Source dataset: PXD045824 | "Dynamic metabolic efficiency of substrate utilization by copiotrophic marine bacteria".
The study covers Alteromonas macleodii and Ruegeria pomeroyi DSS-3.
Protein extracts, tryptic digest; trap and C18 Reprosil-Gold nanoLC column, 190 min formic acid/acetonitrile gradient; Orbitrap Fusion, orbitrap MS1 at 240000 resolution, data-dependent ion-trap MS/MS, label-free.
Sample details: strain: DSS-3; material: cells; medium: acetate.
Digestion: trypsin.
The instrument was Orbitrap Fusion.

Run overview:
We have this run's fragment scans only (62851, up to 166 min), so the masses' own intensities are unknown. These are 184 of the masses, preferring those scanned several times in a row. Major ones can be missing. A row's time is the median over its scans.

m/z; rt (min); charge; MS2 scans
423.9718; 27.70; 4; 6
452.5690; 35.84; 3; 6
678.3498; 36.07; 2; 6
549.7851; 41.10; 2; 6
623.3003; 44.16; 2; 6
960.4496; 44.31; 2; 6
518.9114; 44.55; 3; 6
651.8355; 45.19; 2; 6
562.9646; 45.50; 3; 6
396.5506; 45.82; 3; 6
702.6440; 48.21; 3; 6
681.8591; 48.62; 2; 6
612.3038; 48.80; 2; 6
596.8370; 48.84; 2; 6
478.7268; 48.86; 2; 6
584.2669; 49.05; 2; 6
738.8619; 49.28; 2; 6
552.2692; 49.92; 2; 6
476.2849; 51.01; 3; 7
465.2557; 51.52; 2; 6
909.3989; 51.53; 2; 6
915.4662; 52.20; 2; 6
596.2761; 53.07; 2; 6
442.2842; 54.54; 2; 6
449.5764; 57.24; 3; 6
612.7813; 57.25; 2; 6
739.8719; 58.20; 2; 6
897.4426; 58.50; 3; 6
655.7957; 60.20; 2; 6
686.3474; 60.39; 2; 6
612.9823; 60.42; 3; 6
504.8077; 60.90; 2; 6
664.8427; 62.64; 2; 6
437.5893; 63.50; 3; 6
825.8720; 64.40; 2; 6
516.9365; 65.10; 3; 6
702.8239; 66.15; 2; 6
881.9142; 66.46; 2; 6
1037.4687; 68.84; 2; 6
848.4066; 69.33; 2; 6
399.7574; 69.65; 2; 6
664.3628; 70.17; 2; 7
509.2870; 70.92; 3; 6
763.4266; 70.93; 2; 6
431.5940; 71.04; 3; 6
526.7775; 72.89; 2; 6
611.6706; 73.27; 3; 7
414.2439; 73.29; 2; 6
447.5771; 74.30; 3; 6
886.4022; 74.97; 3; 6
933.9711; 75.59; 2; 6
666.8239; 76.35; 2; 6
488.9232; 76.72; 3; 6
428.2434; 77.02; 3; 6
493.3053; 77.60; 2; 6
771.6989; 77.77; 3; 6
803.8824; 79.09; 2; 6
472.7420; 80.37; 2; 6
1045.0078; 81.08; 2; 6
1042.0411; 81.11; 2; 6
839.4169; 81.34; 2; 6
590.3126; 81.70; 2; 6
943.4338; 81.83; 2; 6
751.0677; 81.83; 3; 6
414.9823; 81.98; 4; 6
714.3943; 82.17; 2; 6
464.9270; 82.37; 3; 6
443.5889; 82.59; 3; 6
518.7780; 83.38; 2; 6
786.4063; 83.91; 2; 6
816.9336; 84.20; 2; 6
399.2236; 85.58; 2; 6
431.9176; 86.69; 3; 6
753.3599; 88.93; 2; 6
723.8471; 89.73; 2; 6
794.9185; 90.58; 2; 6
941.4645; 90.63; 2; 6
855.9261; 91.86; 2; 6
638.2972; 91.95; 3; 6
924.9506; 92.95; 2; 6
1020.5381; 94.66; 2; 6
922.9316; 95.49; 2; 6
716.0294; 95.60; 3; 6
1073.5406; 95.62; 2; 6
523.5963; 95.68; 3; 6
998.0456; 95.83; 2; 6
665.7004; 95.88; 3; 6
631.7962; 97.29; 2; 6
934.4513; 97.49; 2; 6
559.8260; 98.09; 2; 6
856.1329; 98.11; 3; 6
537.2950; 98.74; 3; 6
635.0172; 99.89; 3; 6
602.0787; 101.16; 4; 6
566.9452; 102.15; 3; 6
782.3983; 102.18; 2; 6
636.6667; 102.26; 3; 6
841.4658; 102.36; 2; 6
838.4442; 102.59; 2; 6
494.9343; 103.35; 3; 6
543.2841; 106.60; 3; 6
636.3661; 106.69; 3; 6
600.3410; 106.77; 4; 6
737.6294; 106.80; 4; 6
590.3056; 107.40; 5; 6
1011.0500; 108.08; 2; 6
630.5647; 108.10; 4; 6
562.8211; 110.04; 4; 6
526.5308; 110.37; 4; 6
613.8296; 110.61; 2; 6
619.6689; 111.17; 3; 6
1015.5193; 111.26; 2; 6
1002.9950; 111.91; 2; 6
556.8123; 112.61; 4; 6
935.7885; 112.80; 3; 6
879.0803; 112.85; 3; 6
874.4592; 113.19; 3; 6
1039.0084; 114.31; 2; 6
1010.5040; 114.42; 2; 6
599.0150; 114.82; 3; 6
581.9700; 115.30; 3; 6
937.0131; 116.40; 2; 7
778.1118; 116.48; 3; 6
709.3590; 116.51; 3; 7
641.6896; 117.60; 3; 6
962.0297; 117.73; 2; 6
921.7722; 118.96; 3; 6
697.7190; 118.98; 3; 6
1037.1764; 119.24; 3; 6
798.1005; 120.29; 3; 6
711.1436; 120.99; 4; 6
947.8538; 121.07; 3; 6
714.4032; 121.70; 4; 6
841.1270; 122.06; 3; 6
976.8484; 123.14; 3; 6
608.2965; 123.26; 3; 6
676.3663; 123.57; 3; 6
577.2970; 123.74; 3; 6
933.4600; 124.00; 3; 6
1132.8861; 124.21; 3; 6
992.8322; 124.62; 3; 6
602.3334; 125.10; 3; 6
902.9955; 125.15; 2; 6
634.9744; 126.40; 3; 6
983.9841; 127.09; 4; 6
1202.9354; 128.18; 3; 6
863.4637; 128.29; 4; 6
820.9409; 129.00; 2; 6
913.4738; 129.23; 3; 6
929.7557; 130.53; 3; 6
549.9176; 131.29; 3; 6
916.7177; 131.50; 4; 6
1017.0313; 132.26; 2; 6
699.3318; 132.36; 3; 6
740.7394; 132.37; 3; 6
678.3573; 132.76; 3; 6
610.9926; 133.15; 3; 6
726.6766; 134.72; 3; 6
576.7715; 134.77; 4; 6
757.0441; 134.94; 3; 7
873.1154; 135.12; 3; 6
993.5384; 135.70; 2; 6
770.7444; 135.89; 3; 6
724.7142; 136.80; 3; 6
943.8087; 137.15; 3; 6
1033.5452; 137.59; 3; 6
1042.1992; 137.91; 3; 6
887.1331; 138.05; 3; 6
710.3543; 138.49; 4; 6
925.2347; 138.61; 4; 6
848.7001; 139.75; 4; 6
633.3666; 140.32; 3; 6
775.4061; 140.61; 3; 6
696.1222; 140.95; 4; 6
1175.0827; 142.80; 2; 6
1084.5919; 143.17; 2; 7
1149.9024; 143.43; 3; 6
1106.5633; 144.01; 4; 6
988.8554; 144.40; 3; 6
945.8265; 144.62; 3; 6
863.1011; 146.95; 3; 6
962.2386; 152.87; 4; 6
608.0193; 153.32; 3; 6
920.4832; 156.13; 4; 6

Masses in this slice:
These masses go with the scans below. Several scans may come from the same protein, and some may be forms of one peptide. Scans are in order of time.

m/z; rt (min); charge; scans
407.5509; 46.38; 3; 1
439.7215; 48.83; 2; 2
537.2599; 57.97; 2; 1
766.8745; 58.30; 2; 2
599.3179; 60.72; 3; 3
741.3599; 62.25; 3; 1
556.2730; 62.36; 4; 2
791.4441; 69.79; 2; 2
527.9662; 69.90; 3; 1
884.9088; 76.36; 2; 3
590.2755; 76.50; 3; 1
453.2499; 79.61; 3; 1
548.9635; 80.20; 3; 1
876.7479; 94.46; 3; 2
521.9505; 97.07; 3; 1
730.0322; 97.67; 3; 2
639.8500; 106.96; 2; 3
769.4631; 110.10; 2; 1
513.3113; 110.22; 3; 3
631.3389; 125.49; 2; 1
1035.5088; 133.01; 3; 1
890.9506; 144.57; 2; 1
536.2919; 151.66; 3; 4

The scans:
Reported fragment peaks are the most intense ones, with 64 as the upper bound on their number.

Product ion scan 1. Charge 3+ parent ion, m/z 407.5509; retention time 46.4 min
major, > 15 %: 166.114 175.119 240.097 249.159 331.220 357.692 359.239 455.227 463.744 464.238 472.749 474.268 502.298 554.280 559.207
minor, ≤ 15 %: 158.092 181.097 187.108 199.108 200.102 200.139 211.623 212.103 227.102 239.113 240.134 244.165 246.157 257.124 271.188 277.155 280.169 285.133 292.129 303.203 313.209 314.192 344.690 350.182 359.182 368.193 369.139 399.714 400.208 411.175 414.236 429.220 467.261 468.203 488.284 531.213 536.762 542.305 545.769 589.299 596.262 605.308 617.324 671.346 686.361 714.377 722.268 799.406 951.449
Fragment assignments: 175.119 = y1+, 331.220 = y2+, 166.114 = y2++, 280.169 = y4++, 344.690 = y5++, 472.749 = y7++, 554.280 = y8++, 277.155 = b2+, 158.092 = y1-NH3+, 313.209 = y2-H2O+, 314.192 = y2-NH3+, 429.220 = y3-NH3+, 542.305 = y4-NH3+, 671.346 = y5-NH3+, 799.406 = y6-NH3+, 399.714 = y6-H2O++, 400.208 = y6-NH3++, 463.744 = y7-H2O++, 464.238 = y7-NH3++, 545.769 = y8-NH3++, 249.159 = a2+, 257.124 = internal-QQ, 292.129 = internal-YQ
Shortlist: {"LYQQELDRR": "high"}
Source protein: Peptide chain release factor 2 (prfB, Q5LQA8)
Probable second peptide in the scan: HFGC(cam)GYAQGVK, 3+, precursor 408.53. Ions: 285.133 = b2+, 303.203 = y3+, 502.298 = y5+, 559.207 = b5+, 722.268 = b6+

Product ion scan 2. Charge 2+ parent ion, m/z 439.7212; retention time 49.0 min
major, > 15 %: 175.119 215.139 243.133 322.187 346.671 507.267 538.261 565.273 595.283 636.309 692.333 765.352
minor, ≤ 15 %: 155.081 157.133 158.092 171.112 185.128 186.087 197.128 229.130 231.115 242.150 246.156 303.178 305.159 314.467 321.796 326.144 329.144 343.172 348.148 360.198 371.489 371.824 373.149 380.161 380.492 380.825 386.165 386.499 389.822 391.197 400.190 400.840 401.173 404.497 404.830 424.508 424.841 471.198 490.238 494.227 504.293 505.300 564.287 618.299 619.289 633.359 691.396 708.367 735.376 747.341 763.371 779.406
Fragment assignments: 175.119 = y1+, 246.156 = y2+, 360.198 = y3+, 507.267 = y4+, 636.309 = y5+, 765.352 = y6+, 243.133 = b2+, 158.092 = y1-NH3+, 229.130 = y2-NH3+, 343.172 = y3-NH3+, 490.238 = y4-NH3+, 618.299 = y5-H2O+, 747.341 = y6-H2O+, 215.139 = a2+, 186.087 = internal-NA
Shortlist: {"LEEFNAR": "high"}
Source protein: Peptide chain release factor 2 (prfB, Q5LQA8)
Probable second peptide in the scan: IAPGFSER, 2+, precursor 438.73. Ions: 185.128 = b2+, 538.261 = y4+, 595.283 = y5+, 692.333 = y6+, 763.371 = y7+

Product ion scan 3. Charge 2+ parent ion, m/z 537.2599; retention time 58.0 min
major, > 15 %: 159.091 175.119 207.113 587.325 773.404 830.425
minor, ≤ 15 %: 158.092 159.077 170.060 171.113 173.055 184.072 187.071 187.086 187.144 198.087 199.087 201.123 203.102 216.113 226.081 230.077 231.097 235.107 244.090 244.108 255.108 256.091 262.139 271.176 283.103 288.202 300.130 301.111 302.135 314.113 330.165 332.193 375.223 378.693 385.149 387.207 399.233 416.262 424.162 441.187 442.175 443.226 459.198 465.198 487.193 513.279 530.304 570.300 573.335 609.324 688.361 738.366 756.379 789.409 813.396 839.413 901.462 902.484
Fragment assignments: 175.119 = y1+, 288.202 = y2+, 416.262 = y3+, 530.304 = y4+, 587.325 = y5+, 773.404 = y6+, 387.207 = y6++, 830.425 = y7+, 901.462 = y8+, 173.055 = b2+, 244.090 = b3+, 301.111 = b4+, 487.193 = b5+, 158.092 = y1-NH3+, 271.176 = y2-NH3+, 399.233 = y3-NH3+, 513.279 = y4-NH3+, 570.300 = y5-NH3+, 756.379 = y6-NH3+, 378.693 = y6-NH3++, 813.396 = y7-NH3+, 226.081 = b3-H2O+, 283.103 = b4-H2O+, 459.198 = a5+, 159.077 = internal-DA-CO, 187.071 = internal-DA, 216.113 = internal-GW-CO, 244.108 = internal-GW, 300.130 = internal-GNQ, 159.091 = immonium W
Shortlist: {"GDAGWGNQIR": "high"}
Source protein: Peptide chain release factor 2 (prfB, Q5LQA8)
Probable second peptide in the scan: AVLTDIQQGK, 2+, precursor 536.80. Ions: 171.113 = b2+, 332.193 = y3+, 573.335 = y5+, 688.361 = y6+, 789.409 = y7+

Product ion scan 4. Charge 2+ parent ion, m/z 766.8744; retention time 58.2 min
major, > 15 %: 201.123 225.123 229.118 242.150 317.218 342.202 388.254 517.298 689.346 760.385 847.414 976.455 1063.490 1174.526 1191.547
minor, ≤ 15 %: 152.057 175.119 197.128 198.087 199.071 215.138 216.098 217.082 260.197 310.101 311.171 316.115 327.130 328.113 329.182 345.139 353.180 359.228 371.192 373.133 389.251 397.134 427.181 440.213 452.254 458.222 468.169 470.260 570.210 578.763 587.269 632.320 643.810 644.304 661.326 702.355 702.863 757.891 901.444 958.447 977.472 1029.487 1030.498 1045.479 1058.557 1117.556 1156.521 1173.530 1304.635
Fragment assignments: 260.197 = y2+, 317.218 = y3+, 388.254 = y4+, 517.298 = y5+, 632.320 = y6+, 689.346 = y7+, 760.385 = y8+, 847.414 = y9+, 976.455 = y10+, 1063.490 = y11+, 1191.547 = y12+, 1304.635 = y13+, 229.118 = b2+, 342.202 = b3+, 470.260 = b4+, 958.447 = y10-H2O+, 1045.479 = y11-H2O+, 1173.530 = y12-H2O+, 1174.526 = y12-NH3+, 587.269 = y12-H2O++, 643.810 = y13-H2O++, 644.304 = y13-NH3++, 452.254 = b4-H2O+, 201.123 = a2+, 198.087 = internal-QS-H2O, 199.071 = internal-SE-H2O, 216.098 = internal-QS, 217.082 = internal-SE, 242.150 = internal-LQ, 311.171 = internal-LQS-H2O, 316.115 = internal-DEA, 327.130 = internal-QSE-H2O, 329.182 = internal-LQS, 345.139 = internal-QSE, 353.180 = internal-ELQ-H2O, 371.192 = internal-ELQ, 373.133 = internal-AGDE, 458.222 = internal-ELQS
Shortlist: {"VELQSESAGDEAGIK": "high"}
Source protein: Peptide chain release factor 2 (prfB, Q5LQA8)

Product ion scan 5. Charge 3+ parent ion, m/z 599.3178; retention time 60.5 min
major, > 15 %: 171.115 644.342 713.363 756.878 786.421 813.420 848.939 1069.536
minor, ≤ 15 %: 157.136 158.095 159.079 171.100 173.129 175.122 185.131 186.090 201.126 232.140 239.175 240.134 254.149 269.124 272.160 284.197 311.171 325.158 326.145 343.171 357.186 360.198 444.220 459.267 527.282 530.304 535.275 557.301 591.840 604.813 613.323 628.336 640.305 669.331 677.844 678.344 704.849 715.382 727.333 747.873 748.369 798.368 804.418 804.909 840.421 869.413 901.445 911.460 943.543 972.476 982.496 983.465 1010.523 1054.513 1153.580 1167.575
Fragment assignments: 232.140 = y2+, 360.198 = y3+, 459.267 = y4+, 530.304 = y5+, 644.342 = y6+, 715.382 = y7+, 786.421 = y8+, 901.445 = y9+, 972.476 = y10+, 1069.536 = y11+, 535.275 = y11++, 613.323 = y12++, 677.844 = y13++, 713.363 = y14++, 756.878 = y15++, 813.420 = y16++, 848.939 = y17++, 171.115 = b2+, 284.197 = b3+, 1010.523 = b10+, 343.171 = y3-NH3+, 604.813 = y12-NH3++, 704.849 = y14-NH3++, 747.873 = y15-H2O++, 748.369 = y15-NH3++, 804.418 = y16-H2O++, 804.909 = y16-NH3++, 840.421 = y17-NH3++, 254.149 = internal-AIS-H2O, 272.160 = internal-AIS, 357.186 = internal-AER, 444.220 = internal-SAER, 678.344 = y13++ iso1
Shortlist: {"VAISAERPADAANAVQGR": "high"}
Source protein: Spermidine/putrescine import ATP-binding protein PotA (potG, Q5LMU4)

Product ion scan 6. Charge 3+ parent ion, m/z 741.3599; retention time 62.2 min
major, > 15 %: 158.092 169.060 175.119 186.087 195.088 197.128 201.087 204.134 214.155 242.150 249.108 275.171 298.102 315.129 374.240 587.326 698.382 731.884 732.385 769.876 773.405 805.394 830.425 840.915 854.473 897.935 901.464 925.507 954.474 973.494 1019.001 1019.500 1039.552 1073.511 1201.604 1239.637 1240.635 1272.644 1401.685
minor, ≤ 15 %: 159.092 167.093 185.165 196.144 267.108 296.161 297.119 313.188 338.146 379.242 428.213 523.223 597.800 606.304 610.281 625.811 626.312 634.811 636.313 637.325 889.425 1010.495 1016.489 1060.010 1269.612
Compared with scan 3, this peptide measures about 1148.55 Da heavier. Recurring here: that scan's y1+, y5+, y6+, y7+ and y8+.
Fragment assignments: 175.119 = y1+, 587.326 = y5+, 773.405 = y6+, 830.425 = y7+, 901.464 = y8+, 1016.489 = y9+, 1073.511 = y10+, 1201.604 = y11+, 1272.644 = y12+, 1401.685 = y13+, 769.876 = y14++, 805.394 = y15++, 840.915 = y16++, 897.935 = y17++, 954.474 = y18++, 1019.001 = y19++, 186.087 = b2+, 315.129 = b3+, 428.213 = b4+, 889.425 = y17-NH3++, 169.060 = b2-NH3+, 297.119 = b3-H2O+, 298.102 = b3-NH3+, 158.092 = a2+, 201.087 = internal-AE, 214.155 = internal-QI-CO, 242.150 = internal-QI, 267.108 = internal-HE, 338.146 = internal-AHE, 159.092 = immonium W, 1019.500 = y19++ iso1
Shortlist: {"NAEINAAHEAKGDAGWGNQIR": "high"}
Source protein: Peptide chain release factor 2 (prfB, Q5LQA8)

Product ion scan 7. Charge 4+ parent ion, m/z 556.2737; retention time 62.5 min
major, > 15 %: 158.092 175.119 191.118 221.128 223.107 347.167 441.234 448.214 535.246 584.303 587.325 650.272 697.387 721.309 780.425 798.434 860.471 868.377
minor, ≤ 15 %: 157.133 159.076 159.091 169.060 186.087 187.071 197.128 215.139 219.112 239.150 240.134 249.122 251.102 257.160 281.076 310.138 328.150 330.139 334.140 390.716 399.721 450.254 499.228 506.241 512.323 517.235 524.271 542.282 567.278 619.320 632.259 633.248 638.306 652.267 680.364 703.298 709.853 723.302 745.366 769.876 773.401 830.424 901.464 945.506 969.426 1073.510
The same neutral mass as scan 6, in a different charge state and at about the same time. Recurring here: scan 6's b2+, y1+, y5+, y6+, y7+, y8+, y10+ and y14++.
Fragment assignments: 175.119 = y1+, 587.325 = y5+, 773.401 = y6+, 830.424 = y7+, 901.464 = y8+, 1073.510 = y10+, 769.876 = y14++, 186.087 = b2+, 169.060 = b2-NH3+, 158.092 = a2+, 159.091 = immonium W
Shortlist: {"NAEINAAHEAKGDAGWGNQIR": "fairly high"}
Source protein: Peptide chain release factor 2 (prfB, Q5LQA8)

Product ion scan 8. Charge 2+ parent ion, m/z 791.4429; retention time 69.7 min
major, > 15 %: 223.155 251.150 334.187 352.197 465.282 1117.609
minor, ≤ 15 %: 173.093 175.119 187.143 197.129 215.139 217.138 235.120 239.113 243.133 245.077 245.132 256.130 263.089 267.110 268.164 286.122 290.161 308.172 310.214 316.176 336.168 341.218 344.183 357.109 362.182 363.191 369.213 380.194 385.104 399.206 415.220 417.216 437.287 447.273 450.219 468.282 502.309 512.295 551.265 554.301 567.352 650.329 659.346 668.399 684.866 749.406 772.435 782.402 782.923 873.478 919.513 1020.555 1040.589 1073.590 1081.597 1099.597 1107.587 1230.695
Fragment assignments: 363.191 = y3+, 450.219 = y4+, 551.265 = y5+, 650.329 = y6+, 749.406 = y7+, 919.513 = y9+, 1020.555 = y10+, 1117.609 = y11+, 1230.695 = y12+, 215.139 = b2+, 352.197 = b3+, 465.282 = b4+, 1099.597 = y11-H2O+, 197.129 = b2-H2O+, 334.187 = b3-H2O+, 447.273 = b4-H2O+, 187.143 = a2+, 437.287 = a4+, 223.155 = internal-HI-CO, 239.113 = internal-TH, 251.150 = internal-HI, 256.130 = internal-PTG, 369.213 = internal-IPTG, 468.282 = internal-PTGIV, 567.352 = internal-PTGIVV
Shortlist: {"ITHIPTGIVVTSSEK": "high"}
Source protein: Peptide chain release factor 2 (prfB, Q5LQA8)

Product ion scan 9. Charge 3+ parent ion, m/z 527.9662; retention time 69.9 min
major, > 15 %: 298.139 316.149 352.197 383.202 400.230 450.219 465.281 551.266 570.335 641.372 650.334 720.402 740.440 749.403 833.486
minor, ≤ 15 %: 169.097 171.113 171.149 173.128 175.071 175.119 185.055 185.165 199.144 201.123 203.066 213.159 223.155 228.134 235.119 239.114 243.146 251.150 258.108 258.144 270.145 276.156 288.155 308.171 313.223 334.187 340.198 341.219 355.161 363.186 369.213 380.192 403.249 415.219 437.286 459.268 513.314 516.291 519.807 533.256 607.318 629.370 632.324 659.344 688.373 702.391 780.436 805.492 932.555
The same neutral mass as scan 8, at another charge and at about the same time. Shared peaks include scan 8's b3+, b4+, y3+, y4+, y5+, y6+ and y7+.
Fragment assignments: 276.156 = y2+, 363.186 = y3+, 450.219 = y4+, 551.266 = y5+, 650.334 = y6+, 749.403 = y7+, 352.197 = b3+, 465.281 = b4+, 720.402 = b7+, 833.486 = b8+, 932.555 = b9+, 258.144 = y2-H2O+, 533.256 = y5-H2O+, 632.324 = y6-H2O+, 334.187 = b3-H2O+, 702.391 = b7-H2O+, 437.286 = a4+, 805.492 = a8+, 270.145 = internal-VTS-H2O, 288.155 = internal-VTS, 369.213 = internal-IPTG
Shortlist: {"ITHIPTGIVVTSSEK": "high"}
Source protein: Peptide chain release factor 2 (prfB, Q5LQA8)
Probable second peptide in the scan: DSIVAGIPAGR, 2+, precursor 528.29. Ions: 175.119 = y1+, 203.066 = b2+, 316.149 = b3+, 400.230 = y4+, 415.219 = b4+, 513.314 = y5+, 570.335 = y6+, 641.372 = y7+, 740.440 = y8+

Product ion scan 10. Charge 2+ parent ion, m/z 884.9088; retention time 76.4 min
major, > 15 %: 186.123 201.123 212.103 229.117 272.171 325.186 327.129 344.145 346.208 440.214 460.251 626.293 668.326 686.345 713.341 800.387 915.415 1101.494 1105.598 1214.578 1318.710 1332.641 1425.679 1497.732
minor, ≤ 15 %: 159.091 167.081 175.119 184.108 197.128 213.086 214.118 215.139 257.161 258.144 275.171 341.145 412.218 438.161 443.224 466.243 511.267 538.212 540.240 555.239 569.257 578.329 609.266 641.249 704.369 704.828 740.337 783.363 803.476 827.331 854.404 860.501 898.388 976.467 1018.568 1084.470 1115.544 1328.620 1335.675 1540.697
Fragment assignments: 275.171 = y2+, 346.208 = y3+, 460.251 = y4+, 686.345 = y6+, 800.387 = y7+, 915.415 = y8+, 1101.494 = y9+, 1214.578 = y10+, 1328.620 = y11+, 1425.679 = y12+, 713.341 = y12++, 1540.697 = y13+, 229.117 = b2+, 344.145 = b3+, 555.239 = b5+, 668.326 = b6+, 854.404 = b7+, 257.161 = y2-H2O+, 258.144 = y2-NH3+, 443.224 = y4-NH3+, 783.363 = y7-NH3+, 898.388 = y8-NH3+, 1084.470 = y9-NH3+, 704.828 = y12-NH3++, 538.212 = b5-NH3+, 201.123 = a2+, 184.108 = internal-PN-CO, 212.103 = internal-PN, 213.086 = internal-DP, 325.186 = internal-PNL, 327.129 = internal-DPN, 341.145 = internal-NPE, 440.214 = internal-DPNL, 511.267 = internal-PNLW, 540.240 = internal-PENAQ, 626.293 = internal-PNLWD, 740.337 = internal-PNLWDN, 159.091 = immonium W
Shortlist: {"VEDPNLWDNPENAQK": "high"}
Source protein: Peptide chain release factor 2 (prfB, Q5LQA8)

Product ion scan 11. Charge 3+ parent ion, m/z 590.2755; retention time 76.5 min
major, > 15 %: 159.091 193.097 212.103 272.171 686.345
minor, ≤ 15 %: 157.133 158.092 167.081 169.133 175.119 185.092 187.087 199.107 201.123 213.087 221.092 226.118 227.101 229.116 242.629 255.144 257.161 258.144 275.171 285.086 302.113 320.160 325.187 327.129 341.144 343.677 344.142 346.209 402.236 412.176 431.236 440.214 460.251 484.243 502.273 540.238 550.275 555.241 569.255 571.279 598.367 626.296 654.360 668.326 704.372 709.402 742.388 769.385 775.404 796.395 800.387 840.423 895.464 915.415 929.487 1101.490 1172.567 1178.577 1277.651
The same neutral mass as scan 10, in a different charge state and at about the same time. Recurring here: that scan's b6+, y2+, y3+, y4+, y6+, y7+, y8+ and y9+.
Fragment assignments: 275.171 = y2+, 346.209 = y3+, 460.251 = y4+, 686.345 = y6+, 343.677 = y6++, 800.387 = y7+, 915.415 = y8+, 1101.490 = y9+, 229.116 = b2+, 344.142 = b3+, 555.241 = b5+, 668.326 = b6+, 257.161 = y2-H2O+, 258.144 = y2-NH3+, 571.279 = y5-H2O+, 201.123 = a2+, 325.187 = internal-PNL, 327.129 = internal-DPN, 341.144 = internal-NPE, 440.214 = internal-DPNL, 540.238 = internal-PENAQ, 626.296 = internal-PNLWD, 159.091 = immonium W
Shortlist: {"VEDPNLWDNPENAQK": "high"}
Source protein: Peptide chain release factor 2 (prfB, Q5LQA8)
Probable second peptide in the scan: GYVLRDPQADGLPDPR, 3+, precursor 590.30. Ions: 175.119 = y1+, 221.092 = b2+, 272.171 = y2+, 320.160 = b3+, 654.360 = y6+, 704.372 = b6+, 769.385 = y7+, 840.423 = y8+, 929.487 = b8+, 1172.567 = b11+

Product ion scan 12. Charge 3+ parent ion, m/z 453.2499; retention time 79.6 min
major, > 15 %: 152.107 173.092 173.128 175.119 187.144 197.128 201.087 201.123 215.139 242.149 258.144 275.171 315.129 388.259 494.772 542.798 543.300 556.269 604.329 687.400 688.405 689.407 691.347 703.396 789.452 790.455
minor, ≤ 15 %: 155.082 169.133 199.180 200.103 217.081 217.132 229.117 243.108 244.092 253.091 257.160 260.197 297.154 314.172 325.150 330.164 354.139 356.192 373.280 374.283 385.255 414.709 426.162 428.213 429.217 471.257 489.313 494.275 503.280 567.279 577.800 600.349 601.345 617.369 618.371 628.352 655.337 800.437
Fragment assignments: 275.171 = y2+, 388.259 = y3+, 503.280 = y4+, 604.329 = y5+, 703.396 = y6+, 201.087 = b2+, 314.172 = b3+, 556.269 = b5+, 655.337 = b6+, 257.160 = y2-H2O+, 258.144 = y2-NH3+, 173.092 = a2+
Shortlist: {"AEIQNVVTDIQK": "high"}
Source protein: Peptide chain release factor 2 (prfB, Q5LQA8)

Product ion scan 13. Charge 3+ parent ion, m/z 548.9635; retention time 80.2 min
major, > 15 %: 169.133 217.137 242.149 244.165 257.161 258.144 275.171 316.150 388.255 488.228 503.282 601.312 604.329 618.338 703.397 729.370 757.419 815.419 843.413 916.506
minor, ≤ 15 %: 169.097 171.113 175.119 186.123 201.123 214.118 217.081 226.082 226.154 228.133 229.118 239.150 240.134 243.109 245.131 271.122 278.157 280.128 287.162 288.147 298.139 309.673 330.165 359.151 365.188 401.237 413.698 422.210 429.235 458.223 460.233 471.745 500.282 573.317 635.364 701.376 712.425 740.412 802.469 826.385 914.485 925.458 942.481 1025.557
Relative to scan 12, the neutral mass is about 287.14 Da heavier. Shared peaks include scan 12's y2+, y3+, y4+, y5+ and y6+. Shifted by that mass: that scan's b2+ to 488.228 (b4+ here), b3+ to 601.312 (b5+ here), b5+ to 843.413 (b7+ here), b6+ to 942.481 (b8+ here).
Fragment assignments: 275.171 = y2+, 388.255 = y3+, 503.282 = y4+, 604.329 = y5+, 703.397 = y6+, 802.469 = y7+, 916.506 = y8+, 757.419 = y13++, 288.147 = b2+, 488.228 = b4+, 601.312 = b5+, 729.370 = b6+, 365.188 = b6++, 843.413 = b7+, 422.210 = b7++, 942.481 = b8+, 471.745 = b8++, 257.161 = y2-H2O+, 258.144 = y2-NH3+, 271.122 = b2-NH3+, 826.385 = b7-NH3+, 413.698 = b7-NH3++, 925.458 = b8-NH3+, 460.233 = a4+, 573.317 = a5+, 701.376 = a6+, 815.419 = a7+, 914.485 = a8+, 186.123 = internal-NV-CO, 201.123 = internal-VT, 214.118 = internal-NV, 217.081 = internal-TD, 229.118 = internal-DI, 242.149 = internal-IQ, 243.109 = internal-QN, 298.139 = internal-VTD-H2O, 316.150 = internal-VTD, 330.165 = internal-TDI, 429.235 = internal-VTDI, 458.223 = internal-TDIQ
Shortlist: {"MRAEIQNVVTDIQK": "high"}
Source protein: Peptide chain release factor 2 (prfB, Q5LQA8)

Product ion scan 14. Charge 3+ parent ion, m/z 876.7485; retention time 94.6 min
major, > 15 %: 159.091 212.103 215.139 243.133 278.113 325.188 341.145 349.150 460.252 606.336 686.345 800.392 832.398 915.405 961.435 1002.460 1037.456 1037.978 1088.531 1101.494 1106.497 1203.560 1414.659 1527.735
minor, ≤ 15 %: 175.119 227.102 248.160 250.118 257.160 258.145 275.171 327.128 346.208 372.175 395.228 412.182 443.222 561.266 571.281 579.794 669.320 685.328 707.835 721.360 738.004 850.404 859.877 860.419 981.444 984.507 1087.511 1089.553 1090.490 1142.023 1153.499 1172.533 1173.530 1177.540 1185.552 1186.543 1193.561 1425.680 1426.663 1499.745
Against scan 11, the neutral mass is about 859.42 Da heavier. The peaks in common include that scan's y2+, y3+, y4+, y6+, y7+, y8+ and y9+. Moved by the same mass: that scan's b2+ to 1088.531 (b9+ here), b3+ to 1203.560 (b10+ here), b5+ to 1414.659 (b12+ here), b6+ to 1527.735 (b13+ here).
Fragment assignments: 275.171 = y2+, 346.208 = y3+, 460.252 = y4+, 686.345 = y6+, 800.392 = y7+, 915.405 = y8+, 1101.494 = y9+, 1425.680 = y12+, 1193.561 = y20++, 243.133 = b2+, 372.175 = b3+, 860.419 = b7+, 1088.531 = b9+, 1203.560 = b10+, 1414.659 = b12+, 707.835 = b12++, 1527.735 = b13+, 1142.023 = b19++, 1177.540 = b20++, 257.160 = y2-H2O+, 258.145 = y2-NH3+, 443.222 = y4-NH3+, 571.281 = y5-H2O+, 669.320 = y6-NH3+, 1185.552 = b10-H2O+, 1186.543 = b10-NH3+, 215.139 = a2+, 1499.745 = a13+, 212.103 = internal-PN, 227.102 = internal-PE, 325.188 = internal-PNL, 327.128 = internal-DPN, 341.145 = internal-NPE, 412.182 = internal-PENA, 159.091 = immonium W
Shortlist: {"LEEFNARVEDPNLWDNPENAQK": "high"}
Source protein: Peptide chain release factor 2 (prfB, Q5LQA8)

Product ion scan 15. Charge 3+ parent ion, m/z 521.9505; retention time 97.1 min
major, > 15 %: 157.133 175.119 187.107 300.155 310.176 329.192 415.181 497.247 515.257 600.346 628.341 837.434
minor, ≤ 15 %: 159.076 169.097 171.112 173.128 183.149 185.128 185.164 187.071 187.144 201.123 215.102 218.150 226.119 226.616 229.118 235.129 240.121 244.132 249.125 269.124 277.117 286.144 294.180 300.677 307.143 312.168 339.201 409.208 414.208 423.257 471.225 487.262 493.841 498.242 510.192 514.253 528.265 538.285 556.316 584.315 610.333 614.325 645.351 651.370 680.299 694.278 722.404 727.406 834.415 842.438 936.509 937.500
Fragment assignments: 310.176 = y2+, 423.257 = y3+, 538.285 = y4+, 651.370 = y5+, 722.404 = y6+, 837.434 = y7+, 936.509 = y8+, 414.208 = b3+, 515.257 = b4+, 628.341 = b5+, 727.406 = b6+, 842.438 = b7+, 269.124 = b2-NH3+, 497.247 = b4-H2O+, 249.125 = b4-H2O++, 610.333 = b5-H2O+, 487.262 = a4+, 600.346 = a5+, 300.155 = internal-DAL, 415.181 = internal-DALD
Shortlist: {"ERQTLVDALDIYK": "high"}
Source protein: Peptide chain release factor 2 (prfB, Q5LQA8)

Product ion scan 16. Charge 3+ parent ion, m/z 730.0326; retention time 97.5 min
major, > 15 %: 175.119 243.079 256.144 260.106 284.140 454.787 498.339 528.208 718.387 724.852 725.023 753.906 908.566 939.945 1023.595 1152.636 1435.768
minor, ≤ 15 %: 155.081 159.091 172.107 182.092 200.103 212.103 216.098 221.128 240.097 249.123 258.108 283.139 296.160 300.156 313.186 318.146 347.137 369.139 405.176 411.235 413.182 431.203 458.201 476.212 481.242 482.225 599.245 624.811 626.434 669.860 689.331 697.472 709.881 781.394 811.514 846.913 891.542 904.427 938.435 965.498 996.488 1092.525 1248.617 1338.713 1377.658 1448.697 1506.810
Fragment assignments: 175.119 = y1+, 498.339 = y4+, 626.434 = y5+, 697.472 = y6+, 811.514 = y7+, 908.566 = y8+, 454.787 = y8++, 1023.595 = y9+, 1152.636 = y10+, 1338.713 = y11+, 669.860 = y11++, 1435.768 = y12+, 718.387 = y12++, 1506.810 = y13+, 753.906 = y13++, 260.106 = b2+, 347.137 = b3+, 891.542 = y8-NH3+, 709.881 = y12-NH3++, 243.079 = b2-NH3+, 212.103 = internal-PN, 216.098 = internal-QS, 221.128 = internal-TF-CO, 249.123 = internal-TF, 256.144 = internal-PW-CO, 283.139 = internal-PNA, 284.140 = internal-PW, 411.235 = internal-PNAK, 413.182 = internal-PWE, 528.208 = internal-PWED, 159.091 = immonium W
Shortlist: {"MQSSTFAPWEDPNAKPLIR": "high"}
Source protein: Spermidine/putrescine import ATP-binding protein PotA (potG, Q5LMU4)
Probable second peptide in the scan: QALADMIAEGVSDETRDNKK, 3+, precursor 731.03. Ions: 200.103 = b2+, 313.186 = b3+, 1092.525 = y9+, 1248.617 = y11+, 1377.658 = y12+, 1448.697 = y13+

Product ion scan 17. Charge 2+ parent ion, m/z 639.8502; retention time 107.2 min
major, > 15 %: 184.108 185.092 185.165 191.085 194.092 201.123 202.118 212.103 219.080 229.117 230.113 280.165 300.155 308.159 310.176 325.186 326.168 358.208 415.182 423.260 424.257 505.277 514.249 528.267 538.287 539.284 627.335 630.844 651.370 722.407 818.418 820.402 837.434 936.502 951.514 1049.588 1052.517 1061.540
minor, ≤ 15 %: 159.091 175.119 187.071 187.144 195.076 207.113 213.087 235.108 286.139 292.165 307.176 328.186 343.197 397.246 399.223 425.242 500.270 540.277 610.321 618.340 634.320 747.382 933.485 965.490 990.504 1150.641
Relative to scan 15, the neutral mass is about 285.14 Da lighter. Recurring here: that scan's y2+, y3+, y4+, y5+, y6+, y7+ and y8+. Moved by the same mass: scan 15's b4+ to 230.113 (b2+ here), b5+ to 343.197 (b3+ here).
Fragment assignments: 310.176 = y2+, 423.260 = y3+, 538.287 = y4+, 651.370 = y5+, 722.407 = y6+, 837.434 = y7+, 936.502 = y8+, 1049.588 = y9+, 1150.641 = y10+, 230.113 = b2+, 343.197 = b3+, 292.165 = y2-H2O+, 820.402 = y7-NH3+, 212.103 = b2-H2O+, 213.087 = b2-NH3+, 325.186 = b3-H2O+, 326.168 = b3-NH3+, 424.257 = b4-H2O+, 425.242 = b4-NH3+, 539.284 = b5-H2O+, 610.321 = b6-H2O+, 951.514 = b9-H2O+, 202.118 = a2+, 630.844 = parent-H2O++, 187.071 = internal-DA, 201.123 = internal-LD-CO, 229.117 = internal-LD, 286.139 = internal-VDA, 300.155 = internal-DAL, 328.186 = internal-LVD, 399.223 = internal-LVDA, 415.182 = internal-DALD
Shortlist: {"QTLVDALDIYK": "high"}
Source protein: Peptide chain release factor 2 (prfB, Q5LQA8)
Probable second peptide in the scan: SMAGLWEFPGGK, 2+, precursor 640.31. Ions: 219.080 = b2+, 358.208 = y4+, 505.277 = y5+, 634.320 = y6+, 933.485 = y8+, 990.504 = y9+, 1061.540 = y10+

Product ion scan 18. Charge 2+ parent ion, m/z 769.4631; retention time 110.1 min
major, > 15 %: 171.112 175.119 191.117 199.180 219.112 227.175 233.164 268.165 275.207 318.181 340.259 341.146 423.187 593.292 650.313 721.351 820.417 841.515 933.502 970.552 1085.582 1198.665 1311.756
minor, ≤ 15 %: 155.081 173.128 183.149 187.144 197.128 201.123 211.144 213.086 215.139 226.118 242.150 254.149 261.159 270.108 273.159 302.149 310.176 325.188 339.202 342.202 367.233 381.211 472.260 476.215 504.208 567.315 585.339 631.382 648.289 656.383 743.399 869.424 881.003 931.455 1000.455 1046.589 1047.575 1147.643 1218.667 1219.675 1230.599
Fragment assignments: 275.207 = y2+, 631.382 = y6+, 841.515 = y8+, 970.552 = y9+, 1085.582 = y10+, 1198.665 = y11+, 1311.756 = y12+, 656.383 = y12++, 227.175 = b2+, 340.259 = b3+, 199.180 = a2+, 242.150 = internal-LGA, 268.165 = internal-PLG, 339.202 = internal-PLGA, 342.202 = internal-LLD, 567.315 = internal-PLGALD
Shortlist: {"LLLLDEPLGALDKK": "high"}
Source protein: Spermidine/putrescine import ATP-binding protein PotA (potG, Q5LMU4)
Probable second peptide in the scan: FAVATLIVAGPDAYK, 2+, precursor 768.43. Ions: 219.112 = b2+, 310.176 = y2+, 318.181 = b3+, 381.211 = y3+, 593.292 = y5+, 650.313 = y6+, 721.351 = y7+, 820.417 = y8+, 933.502 = y9+, 1046.589 = y10+, 1218.667 = y12+

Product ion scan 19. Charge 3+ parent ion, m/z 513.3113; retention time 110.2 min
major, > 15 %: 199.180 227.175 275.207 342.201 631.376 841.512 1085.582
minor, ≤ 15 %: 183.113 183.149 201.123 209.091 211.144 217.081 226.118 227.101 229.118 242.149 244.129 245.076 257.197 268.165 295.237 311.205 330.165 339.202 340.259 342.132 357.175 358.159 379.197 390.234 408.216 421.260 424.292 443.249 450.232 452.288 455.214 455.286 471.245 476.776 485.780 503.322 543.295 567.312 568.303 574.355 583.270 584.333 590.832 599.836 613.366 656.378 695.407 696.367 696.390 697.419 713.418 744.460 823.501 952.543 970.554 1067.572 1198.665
Same neutral mass as scan 18, at another charge and at about the same time. Shared peaks include scan 18's b3+, y2+, y6+, y8+, y9+, y10+, y11+ and y12++.
Fragment assignments: 275.207 = y2+, 390.234 = y3+, 503.322 = y4+, 574.355 = y5+, 631.376 = y6+, 744.460 = y7+, 841.512 = y8+, 421.260 = y8++, 970.554 = y9+, 485.780 = y9++, 1085.582 = y10+, 543.295 = y10++, 1198.665 = y11+, 599.836 = y11++, 656.378 = y12++, 227.175 = b2+, 340.259 = b3+, 257.197 = y2-H2O+, 613.366 = y6-H2O+, 823.501 = y8-H2O+, 952.543 = y9-H2O+, 476.776 = y9-H2O++, 1067.572 = y10-H2O+, 590.832 = y11-H2O++, 199.180 = a2+, 183.149 = internal-PL-CO, 201.123 = internal-LD-CO, 209.091 = internal-EP-H2O, 211.144 = internal-PL, 217.081 = internal-DE-CO, 227.101 = internal-EP, 229.118 = internal-LD, 242.149 = internal-LGA, 244.129 = internal-DK, 245.076 = internal-DE, 268.165 = internal-PLG, 339.202 = internal-PLGA, 342.201 = internal-LLD, 357.175 = internal-GALD, 358.159 = internal-LDE, 452.288 = internal-PLGAL, 455.214 = internal-LDEP, 455.286 = internal-LLLD, 471.245 = internal-LLDE, 567.312 = internal-PLGALD
Shortlist: {"LLLLDEPLGALDKK": "high"}
Source protein: Spermidine/putrescine import ATP-binding protein PotA (potG, Q5LMU4)

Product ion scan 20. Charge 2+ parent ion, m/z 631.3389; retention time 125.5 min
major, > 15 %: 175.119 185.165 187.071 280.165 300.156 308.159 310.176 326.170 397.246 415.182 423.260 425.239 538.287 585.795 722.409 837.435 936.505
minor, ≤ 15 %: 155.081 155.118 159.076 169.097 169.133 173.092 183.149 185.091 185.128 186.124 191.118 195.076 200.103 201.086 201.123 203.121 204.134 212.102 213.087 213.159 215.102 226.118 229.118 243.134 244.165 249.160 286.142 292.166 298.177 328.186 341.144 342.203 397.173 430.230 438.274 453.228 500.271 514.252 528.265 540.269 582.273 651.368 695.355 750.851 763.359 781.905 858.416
Compared with scan 17, the neutral mass is about 17.02 Da lighter. Shared peaks include that scan's y2+, y3+, y4+, y5+, y6+, y7+ and y8+. Moved by the same mass: that scan's b2+ to 213.087, b3+ to 326.170.
Fragment assignments: 310.176 = y2+, 423.260 = y3+, 538.287 = y4+, 651.368 = y5+, 722.409 = y6+, 837.435 = y7+, 936.505 = y8+, 213.087 = b2+, 326.170 = b3+, 425.239 = b4+, 540.269 = b5+, 292.166 = y2-H2O+, 195.076 = b2-H2O+, 308.159 = b3-H2O+, 185.091 = a2+, 298.177 = a3+, 397.246 = a4+, 159.076 = internal-DA-CO, 185.128 = internal-AL, 185.165 = internal-LV-CO, 187.071 = internal-DA, 201.123 = internal-LD-CO, 213.159 = internal-LV, 215.102 = internal-VD, 229.118 = internal-LD, 286.142 = internal-VDA, 300.156 = internal-DAL, 328.186 = internal-LVD, 342.203 = internal-LDI, 415.182 = internal-DALD
Shortlist: {"(pyro)-QTLVDALDIYK": "high"}
Source protein: Peptide chain release factor 2 (prfB, Q5LQA8)

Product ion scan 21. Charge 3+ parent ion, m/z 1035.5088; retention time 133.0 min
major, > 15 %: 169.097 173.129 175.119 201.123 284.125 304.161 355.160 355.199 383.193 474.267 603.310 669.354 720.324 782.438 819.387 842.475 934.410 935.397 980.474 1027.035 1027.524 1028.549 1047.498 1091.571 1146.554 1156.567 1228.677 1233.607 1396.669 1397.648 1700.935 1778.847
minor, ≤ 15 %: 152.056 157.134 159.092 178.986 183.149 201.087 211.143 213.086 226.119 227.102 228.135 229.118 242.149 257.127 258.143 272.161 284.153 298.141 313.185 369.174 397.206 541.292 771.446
Fragment assignments: 175.119 = y1+, 304.161 = y2+, 474.267 = y4+, 603.310 = y5+, 819.387 = y7+, 934.410 = y8+, 1047.498 = y9+, 1146.554 = y10+, 1233.607 = y11+, 1396.669 = y12+, 1778.847 = y16+, 228.135 = b3+, 541.292 = b6+, 669.354 = b8+, 782.438 = b9+, 1156.567 = b13+, 242.149 = internal-GAL, 284.125 = internal-PAD, 313.185 = internal-AGAL, 355.160 = internal-APAD, 383.193 = internal-PADV
Shortlist: {"VAGALEGALMADGVAPADVYSVLDSEEGIER": "high"}
Source protein: Spermidine/putrescine ABC transporter, periplasmic substrate-binding protein (SPOA0381, Q5LKK0)

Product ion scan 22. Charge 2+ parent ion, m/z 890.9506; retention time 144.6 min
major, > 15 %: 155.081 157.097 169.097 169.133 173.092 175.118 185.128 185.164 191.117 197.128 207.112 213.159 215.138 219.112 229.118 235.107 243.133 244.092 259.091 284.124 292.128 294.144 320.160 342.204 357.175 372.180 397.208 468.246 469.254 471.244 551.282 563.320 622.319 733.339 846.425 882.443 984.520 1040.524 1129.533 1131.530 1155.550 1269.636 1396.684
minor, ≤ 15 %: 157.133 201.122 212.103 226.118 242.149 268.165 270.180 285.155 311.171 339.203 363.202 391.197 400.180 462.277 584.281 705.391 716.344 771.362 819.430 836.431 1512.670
Fragment assignments: 462.277 = y4+, 563.320 = y5+, 705.391 = y7+, 836.431 = y8+, 1040.524 = y10+, 1155.550 = y11+, 1396.684 = y14+, 157.097 = b2+, 270.180 = b3+, 1129.533 = b12-H2O+, 882.443 = parent-NH3++
Shortlist: {"GVLDGALDGFMAATLAMK": "high"}
Source protein: Peptide chain release factor 2 (prfB, Q5LQA8)
Probable second peptide in the scan: VLEEFDLPADLATAFAG, 2+, precursor 889.95. Ions: 213.159 = b2+, 294.144 = y3+, 342.204 = b3+, 471.244 = b4+, 733.339 = b6+, 846.425 = b7+

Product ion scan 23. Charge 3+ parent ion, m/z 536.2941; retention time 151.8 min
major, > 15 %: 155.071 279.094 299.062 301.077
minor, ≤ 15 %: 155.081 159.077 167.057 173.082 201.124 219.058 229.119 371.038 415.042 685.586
Fragment assignments: none
Shortlist: no peptide assigned

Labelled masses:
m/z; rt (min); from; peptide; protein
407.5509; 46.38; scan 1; LYQQELDRR; prfB
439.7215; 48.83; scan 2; LEEFNAR; prfB
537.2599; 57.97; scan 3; GDAGWGNQIR; prfB
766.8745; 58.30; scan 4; VELQSESAGDEAGIK; prfB
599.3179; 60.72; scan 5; VAISAERPADAANAVQGR; potG
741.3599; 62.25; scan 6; NAEINAAHEAKGDAGWGNQIR; prfB
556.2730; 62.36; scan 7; NAEINAAHEAKGDAGWGNQIR; prfB
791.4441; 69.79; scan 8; ITHIPTGIVVTSSEK; prfB
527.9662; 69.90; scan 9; ITHIPTGIVVTSSEK; prfB
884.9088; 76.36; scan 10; VEDPNLWDNPENAQK; prfB
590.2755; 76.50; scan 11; VEDPNLWDNPENAQK; prfB
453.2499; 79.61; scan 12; AEIQNVVTDIQK; prfB
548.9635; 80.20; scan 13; MRAEIQNVVTDIQK; prfB
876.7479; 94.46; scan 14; LEEFNARVEDPNLWDNPENAQK; prfB
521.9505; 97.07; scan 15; ERQTLVDALDIYK; prfB
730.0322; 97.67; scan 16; MQSSTFAPWEDPNAKPLIR; potG
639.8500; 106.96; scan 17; QTLVDALDIYK; prfB
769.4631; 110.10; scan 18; LLLLDEPLGALDKK; potG
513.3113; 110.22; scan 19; LLLLDEPLGALDKK; potG
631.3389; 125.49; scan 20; (pyro)-QTLVDALDIYK; prfB
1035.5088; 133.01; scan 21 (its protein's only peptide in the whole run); VAGALEGALMADGVAPADVYSVLDSEEGIER; Spermidine/putrescine ABC transporter, periplasmic substrate-binding protein (Q5LKK0) (rests on one peptide)
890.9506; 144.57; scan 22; GVLDGALDGFMAATLAMK; prfB
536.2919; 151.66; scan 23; unassigned; -

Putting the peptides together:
- Scans 1, 2, 3, 4, 6, 7, 8, 9, 10, 11, 12, 13, 14, 15, 17, 20 and 22: 13 peptides of Peptide chain release factor 2 (prfB, Q5LQA8). These scans cover residues 1-14, 32-53, 57-69, 161-175, 261-275, 292-321 and 345-362 of its 375 residues.
- Scans 5, 16, 18 and 19: 3 peptides of Spermidine/putrescine import ATP-binding protein PotA (potG, Q5LMU4). These scans cover residues 1-19, 168-181 and 300-317 of its 375 residues.